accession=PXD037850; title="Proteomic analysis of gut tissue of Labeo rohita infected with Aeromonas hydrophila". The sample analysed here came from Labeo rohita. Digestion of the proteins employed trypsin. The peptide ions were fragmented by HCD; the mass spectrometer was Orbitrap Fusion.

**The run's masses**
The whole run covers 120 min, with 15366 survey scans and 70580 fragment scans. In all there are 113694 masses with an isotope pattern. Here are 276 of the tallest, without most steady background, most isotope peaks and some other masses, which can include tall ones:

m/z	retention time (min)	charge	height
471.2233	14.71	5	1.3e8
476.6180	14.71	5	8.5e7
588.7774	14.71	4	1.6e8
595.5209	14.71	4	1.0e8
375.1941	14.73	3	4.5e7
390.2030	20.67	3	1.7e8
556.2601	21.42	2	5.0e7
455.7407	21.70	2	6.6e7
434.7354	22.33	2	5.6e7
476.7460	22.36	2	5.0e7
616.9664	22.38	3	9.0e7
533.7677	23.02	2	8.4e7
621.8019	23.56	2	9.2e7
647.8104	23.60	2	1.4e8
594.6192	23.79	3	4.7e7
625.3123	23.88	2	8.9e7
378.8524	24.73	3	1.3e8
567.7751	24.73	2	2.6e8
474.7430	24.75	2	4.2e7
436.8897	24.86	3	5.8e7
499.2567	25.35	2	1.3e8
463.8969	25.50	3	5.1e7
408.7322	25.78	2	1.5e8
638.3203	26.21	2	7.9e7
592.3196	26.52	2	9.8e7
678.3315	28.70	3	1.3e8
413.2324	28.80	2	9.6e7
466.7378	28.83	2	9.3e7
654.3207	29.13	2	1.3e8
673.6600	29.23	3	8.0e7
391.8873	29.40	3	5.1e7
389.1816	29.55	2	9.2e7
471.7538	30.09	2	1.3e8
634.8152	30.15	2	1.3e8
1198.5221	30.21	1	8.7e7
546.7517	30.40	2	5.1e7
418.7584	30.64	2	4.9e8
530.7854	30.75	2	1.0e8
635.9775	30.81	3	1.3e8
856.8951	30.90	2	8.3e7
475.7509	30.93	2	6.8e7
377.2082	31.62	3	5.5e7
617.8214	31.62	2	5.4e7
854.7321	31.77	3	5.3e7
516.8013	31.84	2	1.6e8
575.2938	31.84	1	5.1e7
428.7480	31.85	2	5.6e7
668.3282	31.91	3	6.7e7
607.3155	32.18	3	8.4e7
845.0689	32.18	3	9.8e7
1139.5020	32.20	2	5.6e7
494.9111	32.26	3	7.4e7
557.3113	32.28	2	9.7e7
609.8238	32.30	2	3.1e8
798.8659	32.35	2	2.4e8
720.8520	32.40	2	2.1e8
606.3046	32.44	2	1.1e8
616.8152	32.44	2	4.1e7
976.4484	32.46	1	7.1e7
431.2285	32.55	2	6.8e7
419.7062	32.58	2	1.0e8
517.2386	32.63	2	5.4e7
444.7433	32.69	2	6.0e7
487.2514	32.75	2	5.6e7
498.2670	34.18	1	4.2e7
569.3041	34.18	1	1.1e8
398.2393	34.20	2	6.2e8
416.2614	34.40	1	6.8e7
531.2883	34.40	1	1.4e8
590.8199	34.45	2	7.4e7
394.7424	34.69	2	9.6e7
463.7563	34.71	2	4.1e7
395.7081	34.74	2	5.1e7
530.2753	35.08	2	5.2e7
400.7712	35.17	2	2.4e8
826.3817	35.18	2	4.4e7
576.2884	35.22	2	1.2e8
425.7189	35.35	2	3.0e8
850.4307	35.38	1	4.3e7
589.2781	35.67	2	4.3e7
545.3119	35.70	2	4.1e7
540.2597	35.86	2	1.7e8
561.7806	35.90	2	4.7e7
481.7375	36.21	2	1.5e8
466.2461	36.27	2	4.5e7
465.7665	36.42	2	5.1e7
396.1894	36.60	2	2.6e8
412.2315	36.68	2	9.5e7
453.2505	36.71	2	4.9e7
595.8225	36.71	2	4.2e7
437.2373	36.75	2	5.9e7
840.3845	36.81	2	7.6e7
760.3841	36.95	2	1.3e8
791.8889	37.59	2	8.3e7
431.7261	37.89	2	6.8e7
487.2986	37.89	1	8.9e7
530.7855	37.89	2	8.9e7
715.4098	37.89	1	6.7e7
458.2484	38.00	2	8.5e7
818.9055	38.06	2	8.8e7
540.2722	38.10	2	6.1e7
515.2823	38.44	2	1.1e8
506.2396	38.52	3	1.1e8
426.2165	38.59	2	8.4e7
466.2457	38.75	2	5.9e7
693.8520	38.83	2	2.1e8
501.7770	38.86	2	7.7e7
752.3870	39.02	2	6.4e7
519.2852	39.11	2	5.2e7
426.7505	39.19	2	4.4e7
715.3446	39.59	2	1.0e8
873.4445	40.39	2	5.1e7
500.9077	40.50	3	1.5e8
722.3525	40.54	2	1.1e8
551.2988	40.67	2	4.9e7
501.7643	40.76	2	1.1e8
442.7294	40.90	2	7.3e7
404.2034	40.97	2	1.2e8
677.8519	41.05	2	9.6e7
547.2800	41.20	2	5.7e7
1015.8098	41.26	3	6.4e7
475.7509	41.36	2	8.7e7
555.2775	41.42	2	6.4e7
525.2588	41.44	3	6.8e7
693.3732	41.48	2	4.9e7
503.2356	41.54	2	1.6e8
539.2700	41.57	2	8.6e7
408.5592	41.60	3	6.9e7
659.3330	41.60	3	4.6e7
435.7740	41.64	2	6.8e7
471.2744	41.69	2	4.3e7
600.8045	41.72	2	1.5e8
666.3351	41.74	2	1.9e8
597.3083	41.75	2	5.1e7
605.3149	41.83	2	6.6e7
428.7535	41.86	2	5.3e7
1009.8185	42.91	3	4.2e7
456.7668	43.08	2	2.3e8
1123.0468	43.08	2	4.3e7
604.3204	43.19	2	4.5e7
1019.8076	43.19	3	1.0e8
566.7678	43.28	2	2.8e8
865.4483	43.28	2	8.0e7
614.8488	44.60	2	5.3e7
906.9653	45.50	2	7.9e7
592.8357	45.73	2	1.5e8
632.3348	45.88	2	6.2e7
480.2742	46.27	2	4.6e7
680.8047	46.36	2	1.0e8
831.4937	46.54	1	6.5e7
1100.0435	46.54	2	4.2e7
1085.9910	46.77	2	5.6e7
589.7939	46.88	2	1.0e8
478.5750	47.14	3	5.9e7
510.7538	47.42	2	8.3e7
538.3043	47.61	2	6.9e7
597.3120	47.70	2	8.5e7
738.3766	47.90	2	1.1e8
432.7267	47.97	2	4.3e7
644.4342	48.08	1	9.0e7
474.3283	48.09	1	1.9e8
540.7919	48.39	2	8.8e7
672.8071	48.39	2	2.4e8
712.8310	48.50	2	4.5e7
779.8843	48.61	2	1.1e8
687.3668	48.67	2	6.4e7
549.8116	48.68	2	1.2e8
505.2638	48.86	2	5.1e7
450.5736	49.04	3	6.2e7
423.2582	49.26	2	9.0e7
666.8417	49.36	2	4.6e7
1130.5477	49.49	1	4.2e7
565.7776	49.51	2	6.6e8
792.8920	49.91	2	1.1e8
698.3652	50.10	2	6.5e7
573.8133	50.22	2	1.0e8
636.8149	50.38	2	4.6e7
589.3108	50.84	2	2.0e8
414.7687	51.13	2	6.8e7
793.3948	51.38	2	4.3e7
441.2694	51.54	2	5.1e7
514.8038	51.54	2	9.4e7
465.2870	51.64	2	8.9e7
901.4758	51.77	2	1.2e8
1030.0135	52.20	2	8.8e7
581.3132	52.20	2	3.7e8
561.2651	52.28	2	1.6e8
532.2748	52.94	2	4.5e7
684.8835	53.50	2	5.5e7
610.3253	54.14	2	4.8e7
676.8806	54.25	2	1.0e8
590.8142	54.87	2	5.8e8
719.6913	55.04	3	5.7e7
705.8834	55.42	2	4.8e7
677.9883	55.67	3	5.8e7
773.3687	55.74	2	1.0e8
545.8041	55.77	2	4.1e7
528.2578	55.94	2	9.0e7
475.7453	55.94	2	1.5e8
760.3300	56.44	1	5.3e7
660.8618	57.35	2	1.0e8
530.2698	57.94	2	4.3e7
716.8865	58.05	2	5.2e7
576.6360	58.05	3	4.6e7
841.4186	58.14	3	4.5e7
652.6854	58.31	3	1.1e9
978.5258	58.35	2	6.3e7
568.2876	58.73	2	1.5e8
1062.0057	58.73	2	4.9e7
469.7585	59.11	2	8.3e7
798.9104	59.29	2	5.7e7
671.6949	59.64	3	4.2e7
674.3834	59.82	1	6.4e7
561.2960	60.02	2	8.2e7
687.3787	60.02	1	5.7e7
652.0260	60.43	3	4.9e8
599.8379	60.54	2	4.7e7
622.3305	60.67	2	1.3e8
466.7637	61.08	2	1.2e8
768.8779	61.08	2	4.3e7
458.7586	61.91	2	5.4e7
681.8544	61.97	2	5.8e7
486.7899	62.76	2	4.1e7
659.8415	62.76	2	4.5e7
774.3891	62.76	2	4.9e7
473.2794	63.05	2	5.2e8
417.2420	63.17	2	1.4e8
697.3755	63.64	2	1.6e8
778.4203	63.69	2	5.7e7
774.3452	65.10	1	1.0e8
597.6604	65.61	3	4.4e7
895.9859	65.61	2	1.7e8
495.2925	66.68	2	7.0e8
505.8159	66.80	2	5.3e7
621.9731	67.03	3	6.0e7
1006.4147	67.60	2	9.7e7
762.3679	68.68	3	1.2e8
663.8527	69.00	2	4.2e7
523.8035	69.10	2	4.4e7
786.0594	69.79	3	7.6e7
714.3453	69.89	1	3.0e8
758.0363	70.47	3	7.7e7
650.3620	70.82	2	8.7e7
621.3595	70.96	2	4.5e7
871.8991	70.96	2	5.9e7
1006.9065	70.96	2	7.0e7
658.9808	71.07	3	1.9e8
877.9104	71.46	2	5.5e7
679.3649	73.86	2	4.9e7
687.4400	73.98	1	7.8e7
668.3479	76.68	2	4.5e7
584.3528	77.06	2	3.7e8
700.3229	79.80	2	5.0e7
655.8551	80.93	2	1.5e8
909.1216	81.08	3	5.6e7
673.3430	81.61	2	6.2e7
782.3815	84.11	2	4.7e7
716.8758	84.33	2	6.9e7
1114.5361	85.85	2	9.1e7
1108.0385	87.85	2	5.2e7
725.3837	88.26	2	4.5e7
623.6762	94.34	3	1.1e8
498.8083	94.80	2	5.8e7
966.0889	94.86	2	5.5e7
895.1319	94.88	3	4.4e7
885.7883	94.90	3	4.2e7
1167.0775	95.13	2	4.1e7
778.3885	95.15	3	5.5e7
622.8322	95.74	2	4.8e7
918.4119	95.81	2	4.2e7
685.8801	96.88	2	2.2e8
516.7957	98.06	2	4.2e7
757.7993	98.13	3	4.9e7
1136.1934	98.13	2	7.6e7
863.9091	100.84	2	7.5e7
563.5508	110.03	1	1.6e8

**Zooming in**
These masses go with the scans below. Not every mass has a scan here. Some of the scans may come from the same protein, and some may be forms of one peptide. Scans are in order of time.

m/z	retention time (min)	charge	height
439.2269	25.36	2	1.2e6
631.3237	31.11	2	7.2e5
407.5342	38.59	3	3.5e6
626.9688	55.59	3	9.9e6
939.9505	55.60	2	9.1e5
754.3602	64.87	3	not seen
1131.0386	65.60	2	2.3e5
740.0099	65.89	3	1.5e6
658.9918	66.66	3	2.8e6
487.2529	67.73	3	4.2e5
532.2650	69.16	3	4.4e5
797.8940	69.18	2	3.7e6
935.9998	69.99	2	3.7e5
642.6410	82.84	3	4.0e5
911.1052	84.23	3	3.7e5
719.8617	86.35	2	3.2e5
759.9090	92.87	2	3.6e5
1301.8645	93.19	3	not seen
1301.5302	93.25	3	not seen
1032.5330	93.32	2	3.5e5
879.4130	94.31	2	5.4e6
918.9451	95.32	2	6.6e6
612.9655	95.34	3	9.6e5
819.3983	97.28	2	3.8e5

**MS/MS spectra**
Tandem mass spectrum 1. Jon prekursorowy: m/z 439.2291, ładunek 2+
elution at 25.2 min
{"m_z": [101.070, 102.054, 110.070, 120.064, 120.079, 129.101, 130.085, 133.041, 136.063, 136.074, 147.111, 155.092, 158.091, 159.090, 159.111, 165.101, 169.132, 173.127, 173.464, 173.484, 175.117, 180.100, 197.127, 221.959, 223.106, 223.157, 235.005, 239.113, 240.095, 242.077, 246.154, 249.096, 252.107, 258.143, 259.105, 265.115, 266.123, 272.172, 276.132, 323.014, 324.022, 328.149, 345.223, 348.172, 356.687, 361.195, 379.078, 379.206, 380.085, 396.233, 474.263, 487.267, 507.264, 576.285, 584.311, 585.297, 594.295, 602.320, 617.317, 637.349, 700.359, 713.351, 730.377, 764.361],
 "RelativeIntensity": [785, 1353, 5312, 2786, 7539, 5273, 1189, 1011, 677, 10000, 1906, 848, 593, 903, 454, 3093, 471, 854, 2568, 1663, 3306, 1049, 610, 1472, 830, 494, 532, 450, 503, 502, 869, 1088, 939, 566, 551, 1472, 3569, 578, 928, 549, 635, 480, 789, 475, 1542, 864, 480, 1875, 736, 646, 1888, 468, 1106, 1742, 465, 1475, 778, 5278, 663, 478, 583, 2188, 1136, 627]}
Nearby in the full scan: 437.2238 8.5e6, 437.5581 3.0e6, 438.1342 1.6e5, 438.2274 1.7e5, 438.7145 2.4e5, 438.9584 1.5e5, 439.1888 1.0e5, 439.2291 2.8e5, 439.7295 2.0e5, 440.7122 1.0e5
What each peak is: 175.117 [y1+ +R] | 246.154 [y2+ +A] | 345.223 [y3+ +V] | 474.263 [y4+ +E] | 602.320 [y5+ +Q] | 730.377 [y6+ +Q] | 276.132 [b2+ +FQ] | 158.091 [y1-NH3+] | 584.311 [y5-H2O+] | 585.297 [y5-NH3+] | 713.351 [y6-NH3+] | 356.687 [y6-H2O++] | 259.105 [b2-NH3+] | 101.070 [Q immonium] | 102.054 [E immonium] | 120.079 [F immonium]
Call: FQQEVAR
Est. probability: 0.99
Source protein: Endoplasmic reticulum resident 44 (ROHU_004992, A0A498NEK6)

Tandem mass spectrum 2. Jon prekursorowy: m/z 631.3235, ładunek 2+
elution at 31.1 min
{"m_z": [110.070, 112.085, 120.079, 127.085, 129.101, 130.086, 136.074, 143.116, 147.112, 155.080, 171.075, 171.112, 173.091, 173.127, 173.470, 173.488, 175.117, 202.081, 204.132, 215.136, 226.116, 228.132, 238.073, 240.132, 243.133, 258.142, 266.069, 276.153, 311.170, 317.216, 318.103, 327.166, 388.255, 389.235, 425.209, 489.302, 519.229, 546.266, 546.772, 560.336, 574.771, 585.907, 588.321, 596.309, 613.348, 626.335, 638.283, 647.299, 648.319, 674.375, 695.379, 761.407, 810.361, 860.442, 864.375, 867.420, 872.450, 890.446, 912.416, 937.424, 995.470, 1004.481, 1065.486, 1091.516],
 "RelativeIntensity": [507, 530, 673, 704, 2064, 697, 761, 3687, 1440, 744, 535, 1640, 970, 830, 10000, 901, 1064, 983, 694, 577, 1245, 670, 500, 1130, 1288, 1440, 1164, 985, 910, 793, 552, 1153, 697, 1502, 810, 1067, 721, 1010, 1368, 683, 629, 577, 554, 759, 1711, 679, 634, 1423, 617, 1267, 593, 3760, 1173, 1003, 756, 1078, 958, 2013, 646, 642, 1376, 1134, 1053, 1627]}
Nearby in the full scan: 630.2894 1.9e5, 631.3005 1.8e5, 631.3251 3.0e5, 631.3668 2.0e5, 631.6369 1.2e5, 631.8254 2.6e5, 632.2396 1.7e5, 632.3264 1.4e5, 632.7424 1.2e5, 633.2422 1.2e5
What each peak is: 147.112 [y1+ +K] | 317.216 [y3+ +AV] | 388.255 [y4+ +A] | 489.302 [y5+ +T] | 560.336 [y6+ +A] | 674.375 [y7+ +N] | 761.407 [y8+ +S] | 890.446 [y9+ +E] | 1004.481 [y10+ +N] | 1091.516 [y11+ +S] | 546.266 [y11++] | 171.112 [b2+ +GL] | 258.142 [b3+ +S] | 129.101 [y1-H2O+] | 130.086 [y1-NH3+] | 872.450 [y9-H2O+] | 240.132 [b3-H2O+] | 143.116 [a2+] | 546.772 [y11++ 13C]
Call: GLSNESNATAAVK
Est. probability: 0.99
Source protein: hexokinase (H4Q32_009175, A0ABQ8M6F1)

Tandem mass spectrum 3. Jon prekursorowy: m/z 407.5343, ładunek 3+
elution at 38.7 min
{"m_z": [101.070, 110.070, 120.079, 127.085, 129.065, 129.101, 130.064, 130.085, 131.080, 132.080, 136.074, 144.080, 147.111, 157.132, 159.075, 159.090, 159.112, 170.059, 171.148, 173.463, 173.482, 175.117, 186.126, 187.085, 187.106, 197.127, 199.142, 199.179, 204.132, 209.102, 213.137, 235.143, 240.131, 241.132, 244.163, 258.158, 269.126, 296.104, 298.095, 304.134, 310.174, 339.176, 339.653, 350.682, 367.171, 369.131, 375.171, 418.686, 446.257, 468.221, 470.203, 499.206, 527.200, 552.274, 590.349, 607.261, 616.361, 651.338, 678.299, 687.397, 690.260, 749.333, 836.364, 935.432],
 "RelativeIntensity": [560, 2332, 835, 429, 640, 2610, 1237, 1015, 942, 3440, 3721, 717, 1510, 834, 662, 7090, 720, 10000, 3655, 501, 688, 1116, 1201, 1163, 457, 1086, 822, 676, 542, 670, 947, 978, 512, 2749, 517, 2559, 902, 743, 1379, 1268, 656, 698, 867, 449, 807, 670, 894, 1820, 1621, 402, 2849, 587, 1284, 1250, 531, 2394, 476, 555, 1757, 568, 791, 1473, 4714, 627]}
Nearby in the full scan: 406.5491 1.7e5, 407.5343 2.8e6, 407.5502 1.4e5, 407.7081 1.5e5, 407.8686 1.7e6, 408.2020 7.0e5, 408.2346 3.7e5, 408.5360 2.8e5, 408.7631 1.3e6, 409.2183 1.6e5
What each peak is: 147.111 [y1+ +K] | 310.174 [y2+ +Y] | 470.203 [y3+ +C[+57.0215]] | 607.261 [y4+ +H] | 304.134 [y4++] | 678.299 [y5+ +A] | 339.653 [y5++] | 749.333 [y6+ +A] | 375.171 [y6++] | 836.364 [y7+ +S] | 418.686 [y7++] | 935.432 [y8+ +V] | 468.221 [y8++] | 129.101 [y1-H2O+] | 130.085 [y1-NH3+] | 258.158 [a2+] | 131.080 [internal SA-CO] | 159.075 [internal SA] | 159.112 [internal VS-CO] | 171.148 [internal VV-CO] | 187.106 [internal VS] | 199.142 [internal VV] | 209.102 [internal AH] | 298.095 [internal HC[+57.0215]] | 367.171 [internal SAAH] | 369.131 [internal AHC[+57.0215]] | 110.070 [H immonium] | 136.074 [Y immonium] | 159.090 [W immonium]
Call: WVVSAAHC[+57.0215]YK
Est. probability: 0.99
Source protein: trypsin (H4Q32_017606, A0ABQ8LX86)

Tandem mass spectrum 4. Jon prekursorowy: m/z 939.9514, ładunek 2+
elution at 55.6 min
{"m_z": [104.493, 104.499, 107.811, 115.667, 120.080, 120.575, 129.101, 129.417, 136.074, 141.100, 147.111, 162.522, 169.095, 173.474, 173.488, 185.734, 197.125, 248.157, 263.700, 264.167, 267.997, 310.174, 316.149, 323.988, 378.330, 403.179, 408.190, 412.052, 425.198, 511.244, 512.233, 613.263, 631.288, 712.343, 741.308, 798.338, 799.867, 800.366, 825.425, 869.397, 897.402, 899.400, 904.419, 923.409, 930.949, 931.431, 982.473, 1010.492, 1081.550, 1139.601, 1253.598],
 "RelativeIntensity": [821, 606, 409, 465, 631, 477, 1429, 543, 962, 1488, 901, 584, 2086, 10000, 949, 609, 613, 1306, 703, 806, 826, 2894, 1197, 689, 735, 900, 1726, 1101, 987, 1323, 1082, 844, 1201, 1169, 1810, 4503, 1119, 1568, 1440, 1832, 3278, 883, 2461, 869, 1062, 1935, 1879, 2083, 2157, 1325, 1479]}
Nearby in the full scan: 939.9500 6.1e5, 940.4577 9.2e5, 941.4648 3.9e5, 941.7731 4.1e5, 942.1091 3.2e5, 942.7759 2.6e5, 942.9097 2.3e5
What each peak is: 147.111 [y1+ +K] | 248.157 [y2+ +T] | 408.190 [y3+ +C[+57.0215]] | 798.338 [y7+] | 897.402 [y8+ +V] | 1010.492 [y9+ +I] | 1253.598 [y11+ +DK] | 904.419 [y16++] | 169.095 [b2+ +AP] | 511.244 [b5+ +LND] | 741.308 [b7+ +DD] | 869.397 [b8+ +K] | 982.473 [b9+ +I] | 1081.550 [b10+ +V] | 129.101 [y1-H2O+] | 264.167 [b3-H2O+] | 141.100 [a2+] | 930.949 [precursor-H2O++] | 931.431 [precursor-NH3++] | 120.080 [F immonium]
Call: APLNDDDKIVGGFEC[+57.0215]TK
Est. probability: 0.99
Source protein: trypsin (H4Q32_017606, A0ABQ8LX86)

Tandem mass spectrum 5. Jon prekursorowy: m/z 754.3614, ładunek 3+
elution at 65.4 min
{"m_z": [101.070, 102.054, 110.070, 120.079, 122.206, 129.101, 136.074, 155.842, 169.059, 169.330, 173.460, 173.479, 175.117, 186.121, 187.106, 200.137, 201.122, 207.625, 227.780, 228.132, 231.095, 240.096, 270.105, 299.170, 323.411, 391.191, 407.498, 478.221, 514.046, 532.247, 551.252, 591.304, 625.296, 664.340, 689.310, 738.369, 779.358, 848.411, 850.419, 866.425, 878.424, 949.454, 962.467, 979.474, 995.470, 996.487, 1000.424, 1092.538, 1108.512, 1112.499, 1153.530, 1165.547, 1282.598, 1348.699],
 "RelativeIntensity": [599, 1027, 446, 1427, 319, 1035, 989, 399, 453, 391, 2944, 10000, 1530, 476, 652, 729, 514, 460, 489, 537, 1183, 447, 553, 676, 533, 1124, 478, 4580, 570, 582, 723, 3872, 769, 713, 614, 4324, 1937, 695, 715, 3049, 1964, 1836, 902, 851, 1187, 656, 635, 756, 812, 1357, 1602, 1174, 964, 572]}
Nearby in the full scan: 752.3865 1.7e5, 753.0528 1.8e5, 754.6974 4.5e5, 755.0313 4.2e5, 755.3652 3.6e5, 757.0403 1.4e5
What each peak is: 175.117 [y1+ +R] | 391.191 [y3+ +SE] | 478.221 [y4+ +S] | 591.304 [y5+ +I] | 738.369 [y6+ +F] | 866.425 [y7+ +Q] | 995.470 [y8+ +E] | 1153.530 [y10+ +GT] | 1282.598 [y11+ +E] | 551.252 [b5+] | 664.340 [b6+ +I] | 779.358 [b7+ +D] | 878.424 [b8+ +V] | 979.474 [b9+ +T] | 1108.512 [b10+ +E] | 1165.547 [b11+ +G] | 848.411 [y7-H2O+] | 689.310 [b13-H2O++] | 200.137 [internal NI-CO] | 201.122 [internal VT] | 228.132 [internal NI] | 231.095 [internal TE] | 101.070 [Q immonium] | 102.054 [E immonium] | 110.070 [H immonium] | 120.079 [F immonium]
Call: LGEHNIDVTEGTEQFISSER
Est. probability: 0.99
Source protein: trypsin (H4Q32_017606, A0ABQ8LX86)

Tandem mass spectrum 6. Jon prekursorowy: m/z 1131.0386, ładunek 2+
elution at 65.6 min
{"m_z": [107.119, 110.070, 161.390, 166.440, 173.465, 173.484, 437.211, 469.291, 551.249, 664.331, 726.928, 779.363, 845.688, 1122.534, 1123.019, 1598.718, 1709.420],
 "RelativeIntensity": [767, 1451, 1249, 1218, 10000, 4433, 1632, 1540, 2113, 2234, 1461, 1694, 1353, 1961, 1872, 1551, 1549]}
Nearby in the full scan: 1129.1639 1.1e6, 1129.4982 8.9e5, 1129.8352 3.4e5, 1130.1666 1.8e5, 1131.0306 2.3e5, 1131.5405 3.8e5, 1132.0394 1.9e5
The same neutral mass as scan 5, in a different charge state and at about the same time. The peaks in common include that scan's b5+, b6+ and b7+.
What each peak is: 437.211 [b4+] | 551.249 [b5+ +N] | 664.331 [b6+ +I] | 779.363 [b7+ +D] | 1122.534 [precursor-NH3++] | 110.070 [H immonium]
Call: LGEHNIDVTEGTEQFISSER
Est. probability: 0.60
Source protein: trypsin (H4Q32_017606, A0ABQ8LX86), if the peptide is right

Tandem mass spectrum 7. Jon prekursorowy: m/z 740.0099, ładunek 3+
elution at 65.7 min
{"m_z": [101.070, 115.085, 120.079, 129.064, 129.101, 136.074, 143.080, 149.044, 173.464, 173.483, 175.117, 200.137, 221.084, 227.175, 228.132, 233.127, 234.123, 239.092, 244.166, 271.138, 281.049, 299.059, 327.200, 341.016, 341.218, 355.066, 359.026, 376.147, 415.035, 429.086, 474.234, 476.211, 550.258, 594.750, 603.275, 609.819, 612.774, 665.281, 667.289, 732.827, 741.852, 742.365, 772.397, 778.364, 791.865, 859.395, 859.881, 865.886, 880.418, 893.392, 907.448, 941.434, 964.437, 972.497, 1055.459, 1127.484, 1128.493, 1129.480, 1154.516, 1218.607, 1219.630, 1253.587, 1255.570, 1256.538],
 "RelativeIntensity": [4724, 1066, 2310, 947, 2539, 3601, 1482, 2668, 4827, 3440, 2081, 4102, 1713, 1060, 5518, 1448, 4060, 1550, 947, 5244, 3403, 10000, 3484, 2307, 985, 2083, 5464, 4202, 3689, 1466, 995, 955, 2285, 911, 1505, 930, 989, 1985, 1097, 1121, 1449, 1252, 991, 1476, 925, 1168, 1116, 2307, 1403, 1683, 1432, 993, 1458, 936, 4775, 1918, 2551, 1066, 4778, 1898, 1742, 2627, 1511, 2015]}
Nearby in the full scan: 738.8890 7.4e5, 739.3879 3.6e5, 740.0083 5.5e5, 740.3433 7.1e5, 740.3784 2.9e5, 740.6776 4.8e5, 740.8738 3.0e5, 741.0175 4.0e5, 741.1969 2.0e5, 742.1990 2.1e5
What each peak is: no assignments
Call: no peptide assigned

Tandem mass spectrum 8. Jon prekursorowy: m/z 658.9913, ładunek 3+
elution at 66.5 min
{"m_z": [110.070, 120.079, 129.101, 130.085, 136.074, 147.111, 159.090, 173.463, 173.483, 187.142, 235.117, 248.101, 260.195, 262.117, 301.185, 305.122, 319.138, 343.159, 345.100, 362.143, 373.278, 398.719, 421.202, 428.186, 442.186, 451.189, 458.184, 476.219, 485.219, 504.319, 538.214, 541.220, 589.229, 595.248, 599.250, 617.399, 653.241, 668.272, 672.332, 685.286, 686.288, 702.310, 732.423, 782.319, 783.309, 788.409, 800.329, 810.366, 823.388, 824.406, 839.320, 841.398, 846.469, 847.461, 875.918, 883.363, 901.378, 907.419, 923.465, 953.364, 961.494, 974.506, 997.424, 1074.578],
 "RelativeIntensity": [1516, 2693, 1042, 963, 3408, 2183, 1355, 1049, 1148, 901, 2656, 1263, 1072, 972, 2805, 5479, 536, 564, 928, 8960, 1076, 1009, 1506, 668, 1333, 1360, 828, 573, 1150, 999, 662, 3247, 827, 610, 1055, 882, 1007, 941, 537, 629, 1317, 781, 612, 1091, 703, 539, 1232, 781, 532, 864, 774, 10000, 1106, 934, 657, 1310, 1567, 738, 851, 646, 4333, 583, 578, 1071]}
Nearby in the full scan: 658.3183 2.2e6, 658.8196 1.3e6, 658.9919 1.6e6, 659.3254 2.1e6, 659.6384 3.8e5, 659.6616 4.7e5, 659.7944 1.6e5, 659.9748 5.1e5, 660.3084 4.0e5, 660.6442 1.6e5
What each peak is: 147.111 [y1+ +K] | 260.195 [y2+ +I] | 373.278 [y3+ +L] | 187.142 [y3++] | 504.319 [y4+ +M] | 617.399 [y5+ +I] | 732.423 [y6+ +D] | 846.469 [y7+ +N] | 961.494 [y8+ +D] | 1074.578 [y9+ +L] | 235.117 [b2+ +HP] | 485.219 [b4+ +SY] | 599.250 [b5+ +N] | 686.288 [b6+ +S] | 800.329 [b7+ +N] | 901.378 [b8+ +T] | 451.189 [b8++] | 129.101 [y1-H2O+] | 130.085 [y1-NH3+] | 668.272 [b6-H2O+] | 782.319 [b7-H2O+] | 783.309 [b7-NH3+] | 883.363 [b8-H2O+] | 442.186 [b8-H2O++] | 997.424 [b9-NH3+] | 343.159 [internal LDN] | 345.100 [internal DND] | 458.184 [internal LDND] | 110.070 [H immonium] | 136.074 [Y immonium]
Call: HPSYNSNTLDNDIMLIK
Est. probability: 0.99
Source protein: trypsin (H4Q32_017606, A0ABQ8LX86)

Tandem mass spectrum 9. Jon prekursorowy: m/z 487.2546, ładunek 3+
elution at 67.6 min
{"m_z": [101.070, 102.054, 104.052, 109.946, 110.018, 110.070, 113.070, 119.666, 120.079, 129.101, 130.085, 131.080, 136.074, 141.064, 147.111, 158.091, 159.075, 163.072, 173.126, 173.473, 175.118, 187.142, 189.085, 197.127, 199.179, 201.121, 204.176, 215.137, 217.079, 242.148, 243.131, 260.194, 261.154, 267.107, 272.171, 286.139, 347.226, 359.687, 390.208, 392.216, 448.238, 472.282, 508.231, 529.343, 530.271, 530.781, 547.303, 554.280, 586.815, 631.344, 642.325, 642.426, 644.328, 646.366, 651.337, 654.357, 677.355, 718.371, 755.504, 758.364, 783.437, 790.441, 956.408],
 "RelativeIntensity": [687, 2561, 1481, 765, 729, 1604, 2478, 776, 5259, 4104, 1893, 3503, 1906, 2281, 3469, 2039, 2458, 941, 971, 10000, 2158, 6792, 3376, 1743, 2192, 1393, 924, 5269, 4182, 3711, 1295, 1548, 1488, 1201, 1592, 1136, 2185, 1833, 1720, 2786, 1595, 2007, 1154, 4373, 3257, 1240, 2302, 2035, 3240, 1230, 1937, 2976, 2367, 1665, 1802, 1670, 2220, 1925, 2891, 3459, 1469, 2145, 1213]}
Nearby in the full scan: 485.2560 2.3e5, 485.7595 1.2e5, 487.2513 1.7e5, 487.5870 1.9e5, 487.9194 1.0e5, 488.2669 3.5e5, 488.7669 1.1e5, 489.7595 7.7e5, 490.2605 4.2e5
What each peak is: 147.111 [y1+ +K] | 260.194 [y2+ +L] | 347.226 [y3+ +S] | 547.303 [y5+ +AE] | 646.366 [y6+ +V] | 783.437 [y7+ +H] | 392.216 [y7++] | 530.271 [y9++ +FE] | 586.815 [y10++ +L] | 651.337 [y11++ +E] | 159.075 [b2+ +GT] | 129.101 [y1-H2O+] | 130.085 [y1-NH3+] | 642.325 [y11-H2O++] | 141.064 [b2-H2O+] | 131.080 [a2+] | 102.054 [E immonium] | 110.070 [H immonium] | 120.079 [F immonium]
Call: GTELFEHVAESLK
Est. probability: 0.99
Source protein: hexokinase (H4Q32_009175, A0ABQ8M6F1)

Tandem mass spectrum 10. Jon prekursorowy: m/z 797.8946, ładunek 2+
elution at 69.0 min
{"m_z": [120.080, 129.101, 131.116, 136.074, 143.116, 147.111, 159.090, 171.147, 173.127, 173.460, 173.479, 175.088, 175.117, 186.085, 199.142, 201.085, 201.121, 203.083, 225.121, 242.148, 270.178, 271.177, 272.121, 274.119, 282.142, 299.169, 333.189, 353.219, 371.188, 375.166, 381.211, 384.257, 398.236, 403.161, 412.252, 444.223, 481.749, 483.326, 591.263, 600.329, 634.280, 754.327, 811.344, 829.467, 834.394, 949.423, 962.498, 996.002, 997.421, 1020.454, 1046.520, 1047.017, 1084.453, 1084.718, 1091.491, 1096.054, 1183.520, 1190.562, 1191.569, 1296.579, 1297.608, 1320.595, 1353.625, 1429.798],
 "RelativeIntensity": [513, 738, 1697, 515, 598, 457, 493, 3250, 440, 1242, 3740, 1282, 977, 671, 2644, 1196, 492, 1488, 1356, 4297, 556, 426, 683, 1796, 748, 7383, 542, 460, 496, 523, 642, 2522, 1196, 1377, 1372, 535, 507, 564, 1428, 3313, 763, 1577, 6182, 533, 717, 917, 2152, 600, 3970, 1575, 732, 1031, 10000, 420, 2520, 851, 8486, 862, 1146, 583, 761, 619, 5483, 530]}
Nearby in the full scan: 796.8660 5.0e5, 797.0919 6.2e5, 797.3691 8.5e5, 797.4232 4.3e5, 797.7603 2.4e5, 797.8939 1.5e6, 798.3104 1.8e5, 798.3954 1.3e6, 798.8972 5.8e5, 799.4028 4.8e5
What each peak is: 175.117 [y1+ +R] | 591.263 [y5+] | 754.327 [y6+ +Y] | 811.344 [y7+ +G] | 997.421 [y8+ +W] | 1084.453 [y9+ +S] | 1183.520 [y10+ +V] | 1353.625 [y12+ +GI] | 242.148 [b2+ +LQ] | 299.169 [b3+ +G] | 412.252 [b4+ +I] | 225.121 [b2-NH3+] | 282.142 [b3-NH3+] | 271.177 [a3+] | 384.257 [a4+] | 186.085 [internal QG] | 270.178 [internal GIV] | 398.236 [internal QGIV] | 136.074 [Y immonium] | 159.090 [W immonium]
Call: LQGIVSWGYGC[+57.0215]AQR
Est. probability: 0.99
Source protein: trypsin (H4Q32_017606, A0ABQ8LX86)
Likely co-fragmented peptide: MAAEVAADSLGDEWK/2 at m/z 796.87, with 147.111 [y1+] | 203.083 [b2+] | 274.119 [b3+] | 333.189 [y2+] | 403.161 [b4+] | 634.280 [y5+] | 834.394 [y7+] | 949.423 [y8+] | 1020.454 [y9+] | 1091.491 [y10+] | 1190.562 [y11+]

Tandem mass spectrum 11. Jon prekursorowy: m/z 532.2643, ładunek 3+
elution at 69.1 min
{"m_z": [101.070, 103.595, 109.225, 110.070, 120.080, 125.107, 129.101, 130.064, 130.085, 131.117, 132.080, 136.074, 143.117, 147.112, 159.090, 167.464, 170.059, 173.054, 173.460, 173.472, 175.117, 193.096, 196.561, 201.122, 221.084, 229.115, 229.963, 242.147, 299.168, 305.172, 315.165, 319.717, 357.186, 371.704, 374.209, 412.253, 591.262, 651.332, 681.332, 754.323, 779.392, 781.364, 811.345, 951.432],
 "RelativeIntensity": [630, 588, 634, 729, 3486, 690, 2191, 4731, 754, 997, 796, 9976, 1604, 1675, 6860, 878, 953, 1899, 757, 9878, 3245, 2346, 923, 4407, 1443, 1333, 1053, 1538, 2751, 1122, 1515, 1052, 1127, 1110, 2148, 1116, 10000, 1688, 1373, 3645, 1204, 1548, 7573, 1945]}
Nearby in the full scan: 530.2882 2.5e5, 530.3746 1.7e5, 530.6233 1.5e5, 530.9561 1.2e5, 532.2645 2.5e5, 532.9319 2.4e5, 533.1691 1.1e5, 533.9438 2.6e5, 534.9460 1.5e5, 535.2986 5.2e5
Same neutral mass as scan 10, at another charge and at about the same time. Shared peaks include that scan's b2+, b3+, b4+, y1+, y5+, y6+ and y7+.
What each peak is: 175.117 [y1+ +R] | 374.209 [y3+ +AQ] | 591.262 [y5+ +GC[+57.0215]] | 754.323 [y6+ +Y] | 811.345 [y7+ +G] | 242.147 [b2+ +LQ] | 299.168 [b3+ +G] | 412.253 [b4+ +I] | 357.186 [y3-NH3+] | 101.070 [Q immonium] | 136.074 [Y immonium] | 159.090 [W immonium]
Call: LQGIVSWGYGC[+57.0215]AQR
Est. probability: 0.99
Source protein: trypsin (H4Q32_017606, A0ABQ8LX86)

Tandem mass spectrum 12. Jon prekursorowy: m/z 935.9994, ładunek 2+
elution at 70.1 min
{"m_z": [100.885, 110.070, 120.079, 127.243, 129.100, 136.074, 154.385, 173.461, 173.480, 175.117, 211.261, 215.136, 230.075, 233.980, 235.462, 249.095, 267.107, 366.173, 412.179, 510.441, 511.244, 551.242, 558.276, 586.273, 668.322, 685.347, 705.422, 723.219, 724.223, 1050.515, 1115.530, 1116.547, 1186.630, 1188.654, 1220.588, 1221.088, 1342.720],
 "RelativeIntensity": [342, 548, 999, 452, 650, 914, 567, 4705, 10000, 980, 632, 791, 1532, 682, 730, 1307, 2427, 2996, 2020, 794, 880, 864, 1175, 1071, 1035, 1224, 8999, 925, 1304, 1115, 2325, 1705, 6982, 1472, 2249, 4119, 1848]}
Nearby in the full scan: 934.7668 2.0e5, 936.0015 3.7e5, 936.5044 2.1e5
What each peak is: 705.422 [y7+] | 1186.630 [y12+] | 1342.720 [y14+ +GV] | 230.075 [b2+ +DN] | 586.273 [b6+] | 685.347 [b7+ +V] | 129.100 [y1-H2O+] | 412.179 [b4-H2O+] | 511.244 [b5-H2O+] | 668.322 [b7-NH3+]
Call: DNLSVGVPATPDPPAPVPK
Est. probability: 0.90
Source protein: Hematological and neurological expressed 1 (ROHU_029258, A0A498M580)

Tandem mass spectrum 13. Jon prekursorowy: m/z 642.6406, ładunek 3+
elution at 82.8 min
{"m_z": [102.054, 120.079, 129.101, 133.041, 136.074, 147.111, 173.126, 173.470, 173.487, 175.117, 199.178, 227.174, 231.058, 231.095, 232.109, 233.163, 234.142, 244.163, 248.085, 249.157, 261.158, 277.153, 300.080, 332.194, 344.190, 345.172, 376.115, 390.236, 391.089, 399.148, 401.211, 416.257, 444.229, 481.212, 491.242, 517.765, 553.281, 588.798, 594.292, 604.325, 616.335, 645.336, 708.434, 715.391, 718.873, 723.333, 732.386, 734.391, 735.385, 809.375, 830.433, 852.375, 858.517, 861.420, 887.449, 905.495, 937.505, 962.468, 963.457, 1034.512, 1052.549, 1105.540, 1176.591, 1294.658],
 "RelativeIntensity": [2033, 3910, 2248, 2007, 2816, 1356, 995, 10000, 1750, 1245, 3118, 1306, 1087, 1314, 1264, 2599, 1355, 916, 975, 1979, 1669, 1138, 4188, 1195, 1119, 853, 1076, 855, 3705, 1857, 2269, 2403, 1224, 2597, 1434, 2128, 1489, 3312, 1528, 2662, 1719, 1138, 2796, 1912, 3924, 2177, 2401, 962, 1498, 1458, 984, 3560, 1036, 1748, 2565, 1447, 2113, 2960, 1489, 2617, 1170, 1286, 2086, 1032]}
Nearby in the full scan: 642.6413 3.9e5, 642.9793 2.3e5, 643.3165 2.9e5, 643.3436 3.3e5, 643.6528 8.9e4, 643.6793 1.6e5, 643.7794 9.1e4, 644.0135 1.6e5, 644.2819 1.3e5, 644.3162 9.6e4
What each peak is: 175.117 [y1+ +R] | 401.211 [y3+ +PE] | 616.335 [y5+ +SK] | 830.433 [y7+ +DV] | 887.449 [y8+ +G] | 444.229 [y8++] | 1034.512 [y9+ +F] | 517.765 [y9++] | 553.281 [y10++ +A] | 1176.591 [y11+ +A] | 588.798 [y11++] | 645.336 [y12++ +L] | 718.873 [y13++ +F] | 231.058 [b2+ +DD] | 391.089 [b3+ +C[+57.0215]] | 332.194 [internal FLA] | 102.054 [E immonium] | 120.079 [F immonium] | 133.041 [C(cam) immonium]
Call: DDC[+57.0215]VFLAAFGDVSKPER
Est. probability: 0.99
Source protein: Endoplasmic reticulum resident 44 (ROHU_004992, A0A498NEK6)
Likely co-fragmented peptide: ILYLMDEINDPHLTIK/3 at m/z 643.34, with 147.111 [y1+] | 227.174 [b2+] | 390.236 [b3+] | 708.434 [y6+] | 937.505 [y8+] | 1294.658 [y11+]

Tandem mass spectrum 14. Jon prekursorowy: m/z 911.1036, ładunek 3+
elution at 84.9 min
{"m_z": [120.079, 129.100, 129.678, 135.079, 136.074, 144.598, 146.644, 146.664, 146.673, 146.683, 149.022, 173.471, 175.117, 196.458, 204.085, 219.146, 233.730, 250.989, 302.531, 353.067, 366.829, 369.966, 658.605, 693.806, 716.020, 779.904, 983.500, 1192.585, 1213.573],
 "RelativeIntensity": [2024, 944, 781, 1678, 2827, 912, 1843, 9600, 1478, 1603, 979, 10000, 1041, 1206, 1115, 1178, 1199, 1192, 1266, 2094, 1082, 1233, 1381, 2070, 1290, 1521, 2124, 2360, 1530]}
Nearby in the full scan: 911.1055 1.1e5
What each peak is: no assignments
Call: none found

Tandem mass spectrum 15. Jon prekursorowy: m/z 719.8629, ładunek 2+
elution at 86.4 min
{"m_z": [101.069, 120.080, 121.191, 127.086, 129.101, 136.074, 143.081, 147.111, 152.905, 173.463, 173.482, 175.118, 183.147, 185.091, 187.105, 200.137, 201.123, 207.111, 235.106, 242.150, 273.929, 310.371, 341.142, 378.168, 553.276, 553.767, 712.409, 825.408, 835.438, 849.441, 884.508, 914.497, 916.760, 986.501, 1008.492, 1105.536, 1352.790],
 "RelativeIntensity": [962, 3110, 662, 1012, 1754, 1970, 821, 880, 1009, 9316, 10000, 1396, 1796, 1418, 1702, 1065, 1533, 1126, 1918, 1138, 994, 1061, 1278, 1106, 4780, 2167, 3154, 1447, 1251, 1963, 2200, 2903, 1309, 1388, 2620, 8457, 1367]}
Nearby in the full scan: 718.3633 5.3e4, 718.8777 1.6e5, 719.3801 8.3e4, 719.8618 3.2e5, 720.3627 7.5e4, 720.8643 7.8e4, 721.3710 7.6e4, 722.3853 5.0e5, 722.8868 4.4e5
What each peak is: no assignments
Call: no confident match

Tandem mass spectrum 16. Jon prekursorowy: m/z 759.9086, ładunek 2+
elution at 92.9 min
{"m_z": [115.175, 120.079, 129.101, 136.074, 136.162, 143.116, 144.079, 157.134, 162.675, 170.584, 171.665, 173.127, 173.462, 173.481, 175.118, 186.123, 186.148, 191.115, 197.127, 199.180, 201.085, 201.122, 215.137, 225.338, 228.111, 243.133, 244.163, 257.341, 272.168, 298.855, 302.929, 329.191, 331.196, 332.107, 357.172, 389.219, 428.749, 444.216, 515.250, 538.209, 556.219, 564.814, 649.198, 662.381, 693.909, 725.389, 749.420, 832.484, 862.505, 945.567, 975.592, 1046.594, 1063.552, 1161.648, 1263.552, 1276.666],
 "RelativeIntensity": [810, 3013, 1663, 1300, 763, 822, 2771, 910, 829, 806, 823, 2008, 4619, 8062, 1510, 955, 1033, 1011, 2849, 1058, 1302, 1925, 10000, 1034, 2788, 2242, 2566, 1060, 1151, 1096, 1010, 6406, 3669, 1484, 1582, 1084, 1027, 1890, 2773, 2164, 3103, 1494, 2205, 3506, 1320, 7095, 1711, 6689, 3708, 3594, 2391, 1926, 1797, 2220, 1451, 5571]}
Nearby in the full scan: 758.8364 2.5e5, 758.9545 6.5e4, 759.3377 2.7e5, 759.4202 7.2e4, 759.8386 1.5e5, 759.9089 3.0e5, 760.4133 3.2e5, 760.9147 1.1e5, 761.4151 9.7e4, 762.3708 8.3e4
What each peak is: 244.163 [y2+ +PK] | 331.196 [y3+ +S] | 662.381 [y6+ +FAL] | 832.484 [y8+ +AV] | 945.567 [y9+ +L] | 1161.648 [y11+ +DT] | 1276.666 [y12+ +D] | 243.133 [b2+ +EI] | 129.101 [y1-H2O+] | 556.219 [b5-H2O+] | 215.137 [a2+] | 332.107 [internal DDT] | 120.079 [F immonium]
Call: EIDDTLAVFALSPK
Est. probability: 0.99
Source protein: hexokinase (H4Q32_009175, A0ABQ8M6F1)

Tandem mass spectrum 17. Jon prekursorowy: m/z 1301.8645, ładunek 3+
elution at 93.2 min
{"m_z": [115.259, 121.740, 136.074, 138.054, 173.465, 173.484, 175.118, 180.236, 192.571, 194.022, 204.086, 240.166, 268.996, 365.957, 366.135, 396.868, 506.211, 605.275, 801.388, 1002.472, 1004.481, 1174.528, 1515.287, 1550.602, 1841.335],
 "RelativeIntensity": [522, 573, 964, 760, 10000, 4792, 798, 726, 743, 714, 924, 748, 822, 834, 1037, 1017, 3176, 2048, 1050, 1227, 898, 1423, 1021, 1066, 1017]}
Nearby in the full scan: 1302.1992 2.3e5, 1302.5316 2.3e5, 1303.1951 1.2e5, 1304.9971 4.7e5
What each peak is: 175.118 [y1+ +R] | 506.211 [y4+ +C[+57.0215]NG] | 605.275 [y5+ +V] | 801.388 [y7+ +PV] | 1002.472 [y10+ +SGG] | 1174.528 [y12+ +GD] | 136.074 [Y immonium]
Call: SAYPGEITSNMFC[+57.0215]AGFMEGGMDSC[+57.0215]QGDSGGPVVC[+57.0215]NGR selected as M+1
Est. probability: 0.60
Source protein: a variant or close relative of trypsin (H4Q32_017606, A0ABQ8LX86), if the peptide is right

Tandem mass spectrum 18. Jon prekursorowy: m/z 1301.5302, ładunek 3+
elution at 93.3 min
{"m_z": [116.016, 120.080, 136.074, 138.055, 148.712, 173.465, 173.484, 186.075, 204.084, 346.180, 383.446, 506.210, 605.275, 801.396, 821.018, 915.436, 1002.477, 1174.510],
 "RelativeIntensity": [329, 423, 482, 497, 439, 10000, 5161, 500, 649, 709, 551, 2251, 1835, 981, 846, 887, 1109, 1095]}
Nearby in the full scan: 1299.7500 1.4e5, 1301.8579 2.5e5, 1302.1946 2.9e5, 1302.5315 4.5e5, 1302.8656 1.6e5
What each peak is: 346.180 [y3+ +NGR] | 506.210 [y4+ +C[+57.0215]] | 605.275 [y5+ +V] | 801.396 [y7+ +PV] | 915.436 [y9+ +GG] | 1002.477 [y10+ +S] | 1174.510 [y12+ +GD] | 120.080 [F immonium] | 136.074 [Y immonium]
Call: SAYPGEITSNMFC[+57.0215]AGFMEGGMDSC[+57.0215]QGDSGGPVVC[+57.0215]NGR
Est. probability: 0.60
Source protein: a variant or close relative of trypsin (H4Q32_017606, A0ABQ8LX86), if the peptide is right

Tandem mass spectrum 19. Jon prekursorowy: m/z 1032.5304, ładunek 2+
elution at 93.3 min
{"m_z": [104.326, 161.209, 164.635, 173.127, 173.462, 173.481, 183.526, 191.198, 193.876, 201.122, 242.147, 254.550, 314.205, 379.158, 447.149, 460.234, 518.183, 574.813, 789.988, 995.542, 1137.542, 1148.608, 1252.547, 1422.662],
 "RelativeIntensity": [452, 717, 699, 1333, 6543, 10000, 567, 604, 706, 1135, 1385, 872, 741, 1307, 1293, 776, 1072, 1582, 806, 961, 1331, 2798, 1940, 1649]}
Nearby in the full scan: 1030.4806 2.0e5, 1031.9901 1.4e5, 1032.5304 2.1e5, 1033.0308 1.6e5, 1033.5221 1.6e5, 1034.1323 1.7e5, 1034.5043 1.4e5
What each peak is: 1137.542 [y10+] | 1422.662 [y13+ +GLD] | 201.122 [b2+ +SI] | 314.205 [b3+ +L] | 173.127 [a2+]
Call: SILQSLGLDSTC[+57.0215]DDSIIVK
Est. probability: 0.60
Source protein: hexokinase (H4Q32_009175, A0ABQ8M6F1), if the peptide is right

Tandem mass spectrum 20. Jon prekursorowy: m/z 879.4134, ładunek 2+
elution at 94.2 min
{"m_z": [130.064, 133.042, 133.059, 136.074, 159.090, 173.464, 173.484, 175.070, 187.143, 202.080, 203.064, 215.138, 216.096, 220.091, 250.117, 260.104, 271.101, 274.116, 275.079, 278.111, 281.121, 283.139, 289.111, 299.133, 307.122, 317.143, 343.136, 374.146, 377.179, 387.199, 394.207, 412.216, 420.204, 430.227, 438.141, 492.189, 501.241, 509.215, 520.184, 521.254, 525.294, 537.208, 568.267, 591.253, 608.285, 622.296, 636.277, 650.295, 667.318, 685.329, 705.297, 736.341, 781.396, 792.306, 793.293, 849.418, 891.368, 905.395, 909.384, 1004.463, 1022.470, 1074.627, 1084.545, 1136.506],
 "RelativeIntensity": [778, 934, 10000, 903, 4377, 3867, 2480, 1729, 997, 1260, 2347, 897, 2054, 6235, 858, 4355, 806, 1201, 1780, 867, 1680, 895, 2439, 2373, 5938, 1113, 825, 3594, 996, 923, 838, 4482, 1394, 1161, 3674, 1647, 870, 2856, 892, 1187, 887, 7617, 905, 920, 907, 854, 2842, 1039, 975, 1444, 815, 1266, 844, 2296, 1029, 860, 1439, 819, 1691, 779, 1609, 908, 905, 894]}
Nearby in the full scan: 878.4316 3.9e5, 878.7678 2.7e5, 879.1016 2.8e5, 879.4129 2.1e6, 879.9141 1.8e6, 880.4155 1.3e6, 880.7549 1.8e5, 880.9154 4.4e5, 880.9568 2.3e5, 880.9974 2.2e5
What each peak is: 133.059 [y1+ +N] | 220.091 [y2+ +S] | 307.122 [y3+ +S] | 420.204 [y4+ +I] | 521.254 [y5+ +T] | 622.296 [y6+ +T] | 736.341 [y7+ +N] | 849.418 [y8+ +I] | 260.104 [b2+ +VC[+57.0215]] | 374.146 [b3+ +N] | 537.208 [b4+ +Y] | 636.277 [b5+ +V] | 909.384 [b7+ +SW] | 1022.470 [b8+ +I] | 1136.506 [b9+ +N] | 202.080 [y2-H2O+] | 203.064 [y2-NH3+] | 289.111 [y3-H2O+] | 520.184 [b4-NH3+] | 705.297 [b6-H2O+] | 891.368 [b7-H2O+] | 1004.463 [b8-H2O+] | 509.215 [a4+] | 608.285 [a5+] | 175.070 [internal SS] | 187.143 [internal TI-CO] | 215.138 [internal TI] | 216.096 [internal NT] | 250.117 [internal NY-CO] | 274.116 [internal SW] | 275.079 [internal C[+57.0215]N] | 278.111 [internal NY] | 299.133 [internal NTT-H2O] | 317.143 [internal NTT] | 377.179 [internal NYV] | 387.199 [internal SWI] | 430.227 [internal INTT] | 438.141 [internal C[+57.0215]NY] | 501.241 [internal SWIN] | 133.042 [C(cam) immonium] | 136.074 [Y immonium] | 159.090 [W immonium]
Call: VC[+57.0215]NYVSWINTTISSN
Est. probability: 0.99
Source protein: trypsin (H4Q32_017606, A0ABQ8LX86)

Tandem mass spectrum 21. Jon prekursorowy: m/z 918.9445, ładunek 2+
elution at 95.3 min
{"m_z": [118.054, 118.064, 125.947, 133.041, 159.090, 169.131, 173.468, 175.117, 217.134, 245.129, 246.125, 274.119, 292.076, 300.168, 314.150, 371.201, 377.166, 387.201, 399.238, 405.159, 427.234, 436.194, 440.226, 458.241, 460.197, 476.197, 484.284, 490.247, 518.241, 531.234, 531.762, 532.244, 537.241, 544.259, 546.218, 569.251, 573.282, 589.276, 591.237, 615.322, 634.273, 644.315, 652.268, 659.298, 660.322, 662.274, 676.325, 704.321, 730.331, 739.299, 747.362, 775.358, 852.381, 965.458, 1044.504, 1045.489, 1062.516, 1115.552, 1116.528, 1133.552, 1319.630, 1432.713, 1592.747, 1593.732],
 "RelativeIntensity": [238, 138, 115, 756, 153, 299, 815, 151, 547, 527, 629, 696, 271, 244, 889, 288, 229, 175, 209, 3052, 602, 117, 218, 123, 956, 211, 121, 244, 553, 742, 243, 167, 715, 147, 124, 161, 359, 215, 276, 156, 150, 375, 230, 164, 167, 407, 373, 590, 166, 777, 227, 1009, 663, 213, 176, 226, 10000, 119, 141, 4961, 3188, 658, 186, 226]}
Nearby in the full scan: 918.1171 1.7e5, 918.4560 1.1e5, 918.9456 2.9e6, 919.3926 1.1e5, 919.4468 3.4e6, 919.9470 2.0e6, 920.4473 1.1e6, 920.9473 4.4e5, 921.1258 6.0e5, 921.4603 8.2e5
What each peak is: 175.117 [y1+ +R] | 436.194 [y3+ +TC[+57.0215]] | 537.241 [y4+ +T] | 652.268 [y5+ +D] | 739.299 [y6+ +S] | 852.381 [y7+ +L] | 965.458 [y8+ +I] | 1062.516 [y9+ +P] | 531.762 [y9++] | 1133.552 [y10+ +A] | 1319.630 [y11+ +W] | 660.322 [y11++] | 1432.713 [y12+ +L] | 1592.747 [y13+ +C[+57.0215]] | 245.129 [b2+ +LM] | 405.159 [b3+ +C[+57.0215]] | 518.241 [b4+ +L] | 704.321 [b5+ +W] | 775.358 [b6+ +A] | 1044.504 [y9-H2O+] | 1045.489 [y9-NH3+] | 1115.552 [y10-H2O+] | 1116.528 [y10-NH3+] | 217.134 [a2+] | 377.166 [a3+] | 490.247 [a4+] | 676.325 [a5+] | 747.362 [a6+] | 246.125 [internal C[+57.0215]L-CO] | 274.119 [internal C[+57.0215]L] | 292.076 [internal MC[+57.0215]] | 300.168 [internal LW] | 460.197 [internal C[+57.0215]LW] | 531.234 [internal C[+57.0215]LWA] | 591.237 [internal MC[+57.0215]LW] | 133.041 [C(cam) immonium] | 159.090 [W immonium]
Call: LMC[+57.0215]LWAPILSDTTC[+57.0215]R
Est. probability: 0.99
Source protein: trypsin (H4Q32_017606, A0ABQ8LX86)

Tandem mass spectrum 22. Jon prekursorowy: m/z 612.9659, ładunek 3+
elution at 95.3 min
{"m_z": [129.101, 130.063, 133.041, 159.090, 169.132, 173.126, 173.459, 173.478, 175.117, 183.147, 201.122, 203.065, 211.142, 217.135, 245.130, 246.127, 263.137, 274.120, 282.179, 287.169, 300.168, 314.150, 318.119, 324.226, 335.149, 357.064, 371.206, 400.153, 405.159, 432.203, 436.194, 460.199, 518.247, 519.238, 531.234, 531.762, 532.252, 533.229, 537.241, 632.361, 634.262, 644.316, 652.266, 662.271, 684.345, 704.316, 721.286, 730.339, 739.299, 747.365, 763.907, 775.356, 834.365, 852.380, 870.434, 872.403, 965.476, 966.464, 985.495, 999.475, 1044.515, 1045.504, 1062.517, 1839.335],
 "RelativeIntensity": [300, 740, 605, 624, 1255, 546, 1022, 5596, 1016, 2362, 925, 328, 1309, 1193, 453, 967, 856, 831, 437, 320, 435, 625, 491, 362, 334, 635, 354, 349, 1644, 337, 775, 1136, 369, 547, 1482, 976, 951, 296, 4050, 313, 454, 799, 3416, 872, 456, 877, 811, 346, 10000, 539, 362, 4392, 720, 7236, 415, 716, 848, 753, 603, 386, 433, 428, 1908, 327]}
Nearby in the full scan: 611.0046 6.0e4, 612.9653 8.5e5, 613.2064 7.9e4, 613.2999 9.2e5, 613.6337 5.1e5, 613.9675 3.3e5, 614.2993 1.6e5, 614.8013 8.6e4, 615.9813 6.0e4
Same neutral mass as scan 21, at another charge and at about the same time. Shared peaks include that scan's y1+, y3+, y4+, y5+, y6+, y7+, y9+ and y9++.
What each peak is: 175.117 [y1+ +R] | 335.149 [y2+ +C[+57.0215]] | 436.194 [y3+ +T] | 537.241 [y4+ +T] | 652.266 [y5+ +D] | 739.299 [y6+ +S] | 852.380 [y7+ +L] | 1062.517 [y9+ +PI] | 531.762 [y9++] | 245.130 [b2+ +LM] | 405.159 [b3+ +C[+57.0215]] | 518.247 [b4+ +L] | 704.316 [b5+ +W] | 775.356 [b6+ +A] | 872.403 [b7+ +P] | 985.495 [b8+ +I] | 318.119 [y2-NH3+] | 634.262 [y5-H2O+] | 721.286 [y6-H2O+] | 834.365 [y7-H2O+] | 1044.515 [y9-H2O+] | 217.135 [a2+] | 747.365 [a6+] | 173.126 [internal LS-CO] | 183.147 [internal PI-CO] | 201.122 [internal LS] | 203.065 [internal SD] | 211.142 [internal PI] | 246.127 [internal C[+57.0215]L-CO] | 274.120 [internal C[+57.0215]L] | 282.179 [internal API] | 300.168 [internal LW] | 324.226 [internal PIL] | 371.206 [internal LWA] | 460.199 [internal C[+57.0215]LW] | 531.234 [internal C[+57.0215]LWA] | 133.041 [C(cam) immonium] | 159.090 [W immonium]
Call: LMC[+57.0215]LWAPILSDTTC[+57.0215]R
Est. probability: 0.99
Source protein: trypsin (H4Q32_017606, A0ABQ8LX86)

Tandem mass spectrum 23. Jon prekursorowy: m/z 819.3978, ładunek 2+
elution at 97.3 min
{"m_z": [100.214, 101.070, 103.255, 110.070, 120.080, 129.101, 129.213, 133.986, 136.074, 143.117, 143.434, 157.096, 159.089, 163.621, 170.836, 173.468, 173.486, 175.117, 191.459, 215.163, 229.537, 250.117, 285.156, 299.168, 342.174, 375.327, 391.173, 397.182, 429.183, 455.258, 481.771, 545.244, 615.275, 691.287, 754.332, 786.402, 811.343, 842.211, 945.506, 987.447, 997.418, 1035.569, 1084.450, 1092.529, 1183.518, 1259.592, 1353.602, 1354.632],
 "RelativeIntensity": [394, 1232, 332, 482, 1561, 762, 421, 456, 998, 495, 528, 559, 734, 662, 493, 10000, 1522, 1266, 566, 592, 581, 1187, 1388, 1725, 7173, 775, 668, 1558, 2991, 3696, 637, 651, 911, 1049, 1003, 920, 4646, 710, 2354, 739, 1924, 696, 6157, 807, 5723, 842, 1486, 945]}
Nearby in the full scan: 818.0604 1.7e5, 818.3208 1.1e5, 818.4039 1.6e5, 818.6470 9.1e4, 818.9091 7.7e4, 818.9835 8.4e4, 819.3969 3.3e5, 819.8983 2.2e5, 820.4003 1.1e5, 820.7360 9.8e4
Relative to scan 10, this peptide measures about 43.01 Da heavier. Shared peaks include that scan's y1+, y6+, y7+, y8+, y9+ and y10+. Shifted by that mass: that scan's b2+ to 285.156, b3+ to 342.174, b4+ to 455.258.
What each peak is: 175.117 [y1+ +R] | 754.332 [y6+] | 811.343 [y7+ +G] | 997.418 [y8+ +W] | 1084.450 [y9+ +S] | 1183.518 [y10+ +V] | 157.096 [b1+ +[+43.0058]-L] | 285.156 [b2+ +Q] | 342.174 [b3+ +G] | 455.258 [b4+ +I] | 129.101 [a1+] | 299.168 [internal QGI] | 101.070 [Q immonium] | 136.074 [Y immonium] | 159.089 [W immonium]
Call: [+43.0058]-LQGIVSWGYGC[+57.0215]AQR
Est. probability: 0.90
Source protein: trypsin (H4Q32_017606, A0ABQ8LX86)

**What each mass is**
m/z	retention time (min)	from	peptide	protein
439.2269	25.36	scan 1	FQQEVAR	Endoplasmic reticulum resident 44 (A0A498NEK6)
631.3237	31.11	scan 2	GLSNESNATAAVK	hexokinase (A0ABQ8M6F1)
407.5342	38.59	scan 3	WVVSAAHC[+57.0215]YK	trypsin (A0ABQ8LX86)
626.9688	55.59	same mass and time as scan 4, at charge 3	APLNDDDKIVGGFEC[+57.0215]TK	trypsin (A0ABQ8LX86)
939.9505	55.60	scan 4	APLNDDDKIVGGFEC[+57.0215]TK	trypsin (A0ABQ8LX86)
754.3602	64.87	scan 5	LGEHNIDVTEGTEQFISSER	trypsin (A0ABQ8LX86)
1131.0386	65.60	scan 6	LGEHNIDVTEGTEQFISSER (uncertain)	trypsin (A0ABQ8LX86), if the peptide is right
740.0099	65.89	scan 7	unknown	-
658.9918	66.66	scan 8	HPSYNSNTLDNDIMLIK	trypsin (A0ABQ8LX86)
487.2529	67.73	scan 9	GTELFEHVAESLK	hexokinase (A0ABQ8M6F1)
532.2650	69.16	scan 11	LQGIVSWGYGC[+57.0215]AQR	trypsin (A0ABQ8LX86)
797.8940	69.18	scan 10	LQGIVSWGYGC[+57.0215]AQR	trypsin (A0ABQ8LX86)
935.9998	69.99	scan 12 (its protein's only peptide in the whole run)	DNLSVGVPATPDPPAPVPK	Hematological and neurological expressed 1 (A0A498M580) (rests on one peptide)
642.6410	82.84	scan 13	DDC[+57.0215]VFLAAFGDVSKPER	Endoplasmic reticulum resident 44 (A0A498NEK6)
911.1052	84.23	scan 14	unknown	-
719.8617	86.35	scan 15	unknown	-
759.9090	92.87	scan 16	EIDDTLAVFALSPK	hexokinase (A0ABQ8M6F1)
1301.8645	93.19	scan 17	SAYPGEITSNMFC[+57.0215]AGFMEGGMDSC[+57.0215]QGDSGGPVVC[+57.0215]NGR selected as M+1 (uncertain)	a variant or close relative of trypsin (A0ABQ8LX86), if the peptide is right
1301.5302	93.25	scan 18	SAYPGEITSNMFC[+57.0215]AGFMEGGMDSC[+57.0215]QGDSGGPVVC[+57.0215]NGR (uncertain)	a variant or close relative of trypsin (A0ABQ8LX86), if the peptide is right
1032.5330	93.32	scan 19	SILQSLGLDSTC[+57.0215]DDSIIVK (uncertain)	hexokinase (A0ABQ8M6F1), if the peptide is right
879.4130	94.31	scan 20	VC[+57.0215]NYVSWINTTISSN	trypsin (A0ABQ8LX86)
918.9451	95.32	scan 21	LMC[+57.0215]LWAPILSDTTC[+57.0215]R	trypsin (A0ABQ8LX86)
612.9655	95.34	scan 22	LMC[+57.0215]LWAPILSDTTC[+57.0215]R	trypsin (A0ABQ8LX86)
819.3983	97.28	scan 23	[+43.0058]-LQGIVSWGYGC[+57.0215]AQR	trypsin (A0ABQ8LX86)

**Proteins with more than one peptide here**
- Scans 1 and 13: 2 peptides of Endoplasmic reticulum resident 44 (ROHU_004992, A0A498NEK6). These scans cover residues 196-212 and 288-294 of its 417 residues.
- Scans 2, 9 and 16: 3 peptides of hexokinase (H4Q32_009175, A0ABQ8M6F1). These scans cover residues 4-16, 54-66 and 364-377 of its 1862 residues. Scan 19 may belong here too.
- Scans 3, 4, 5, 8, 10, 11, 20, 21, 22 and 23: 7 peptides of trypsin (H4Q32_017606, A0ABQ8LX86). These scans cover residues 364-380, 405-414, 421-440, 444-460, 506-520, 576-589 and 598-612 of its 612 residues. Scans 6, 17 and 18 may belong here too.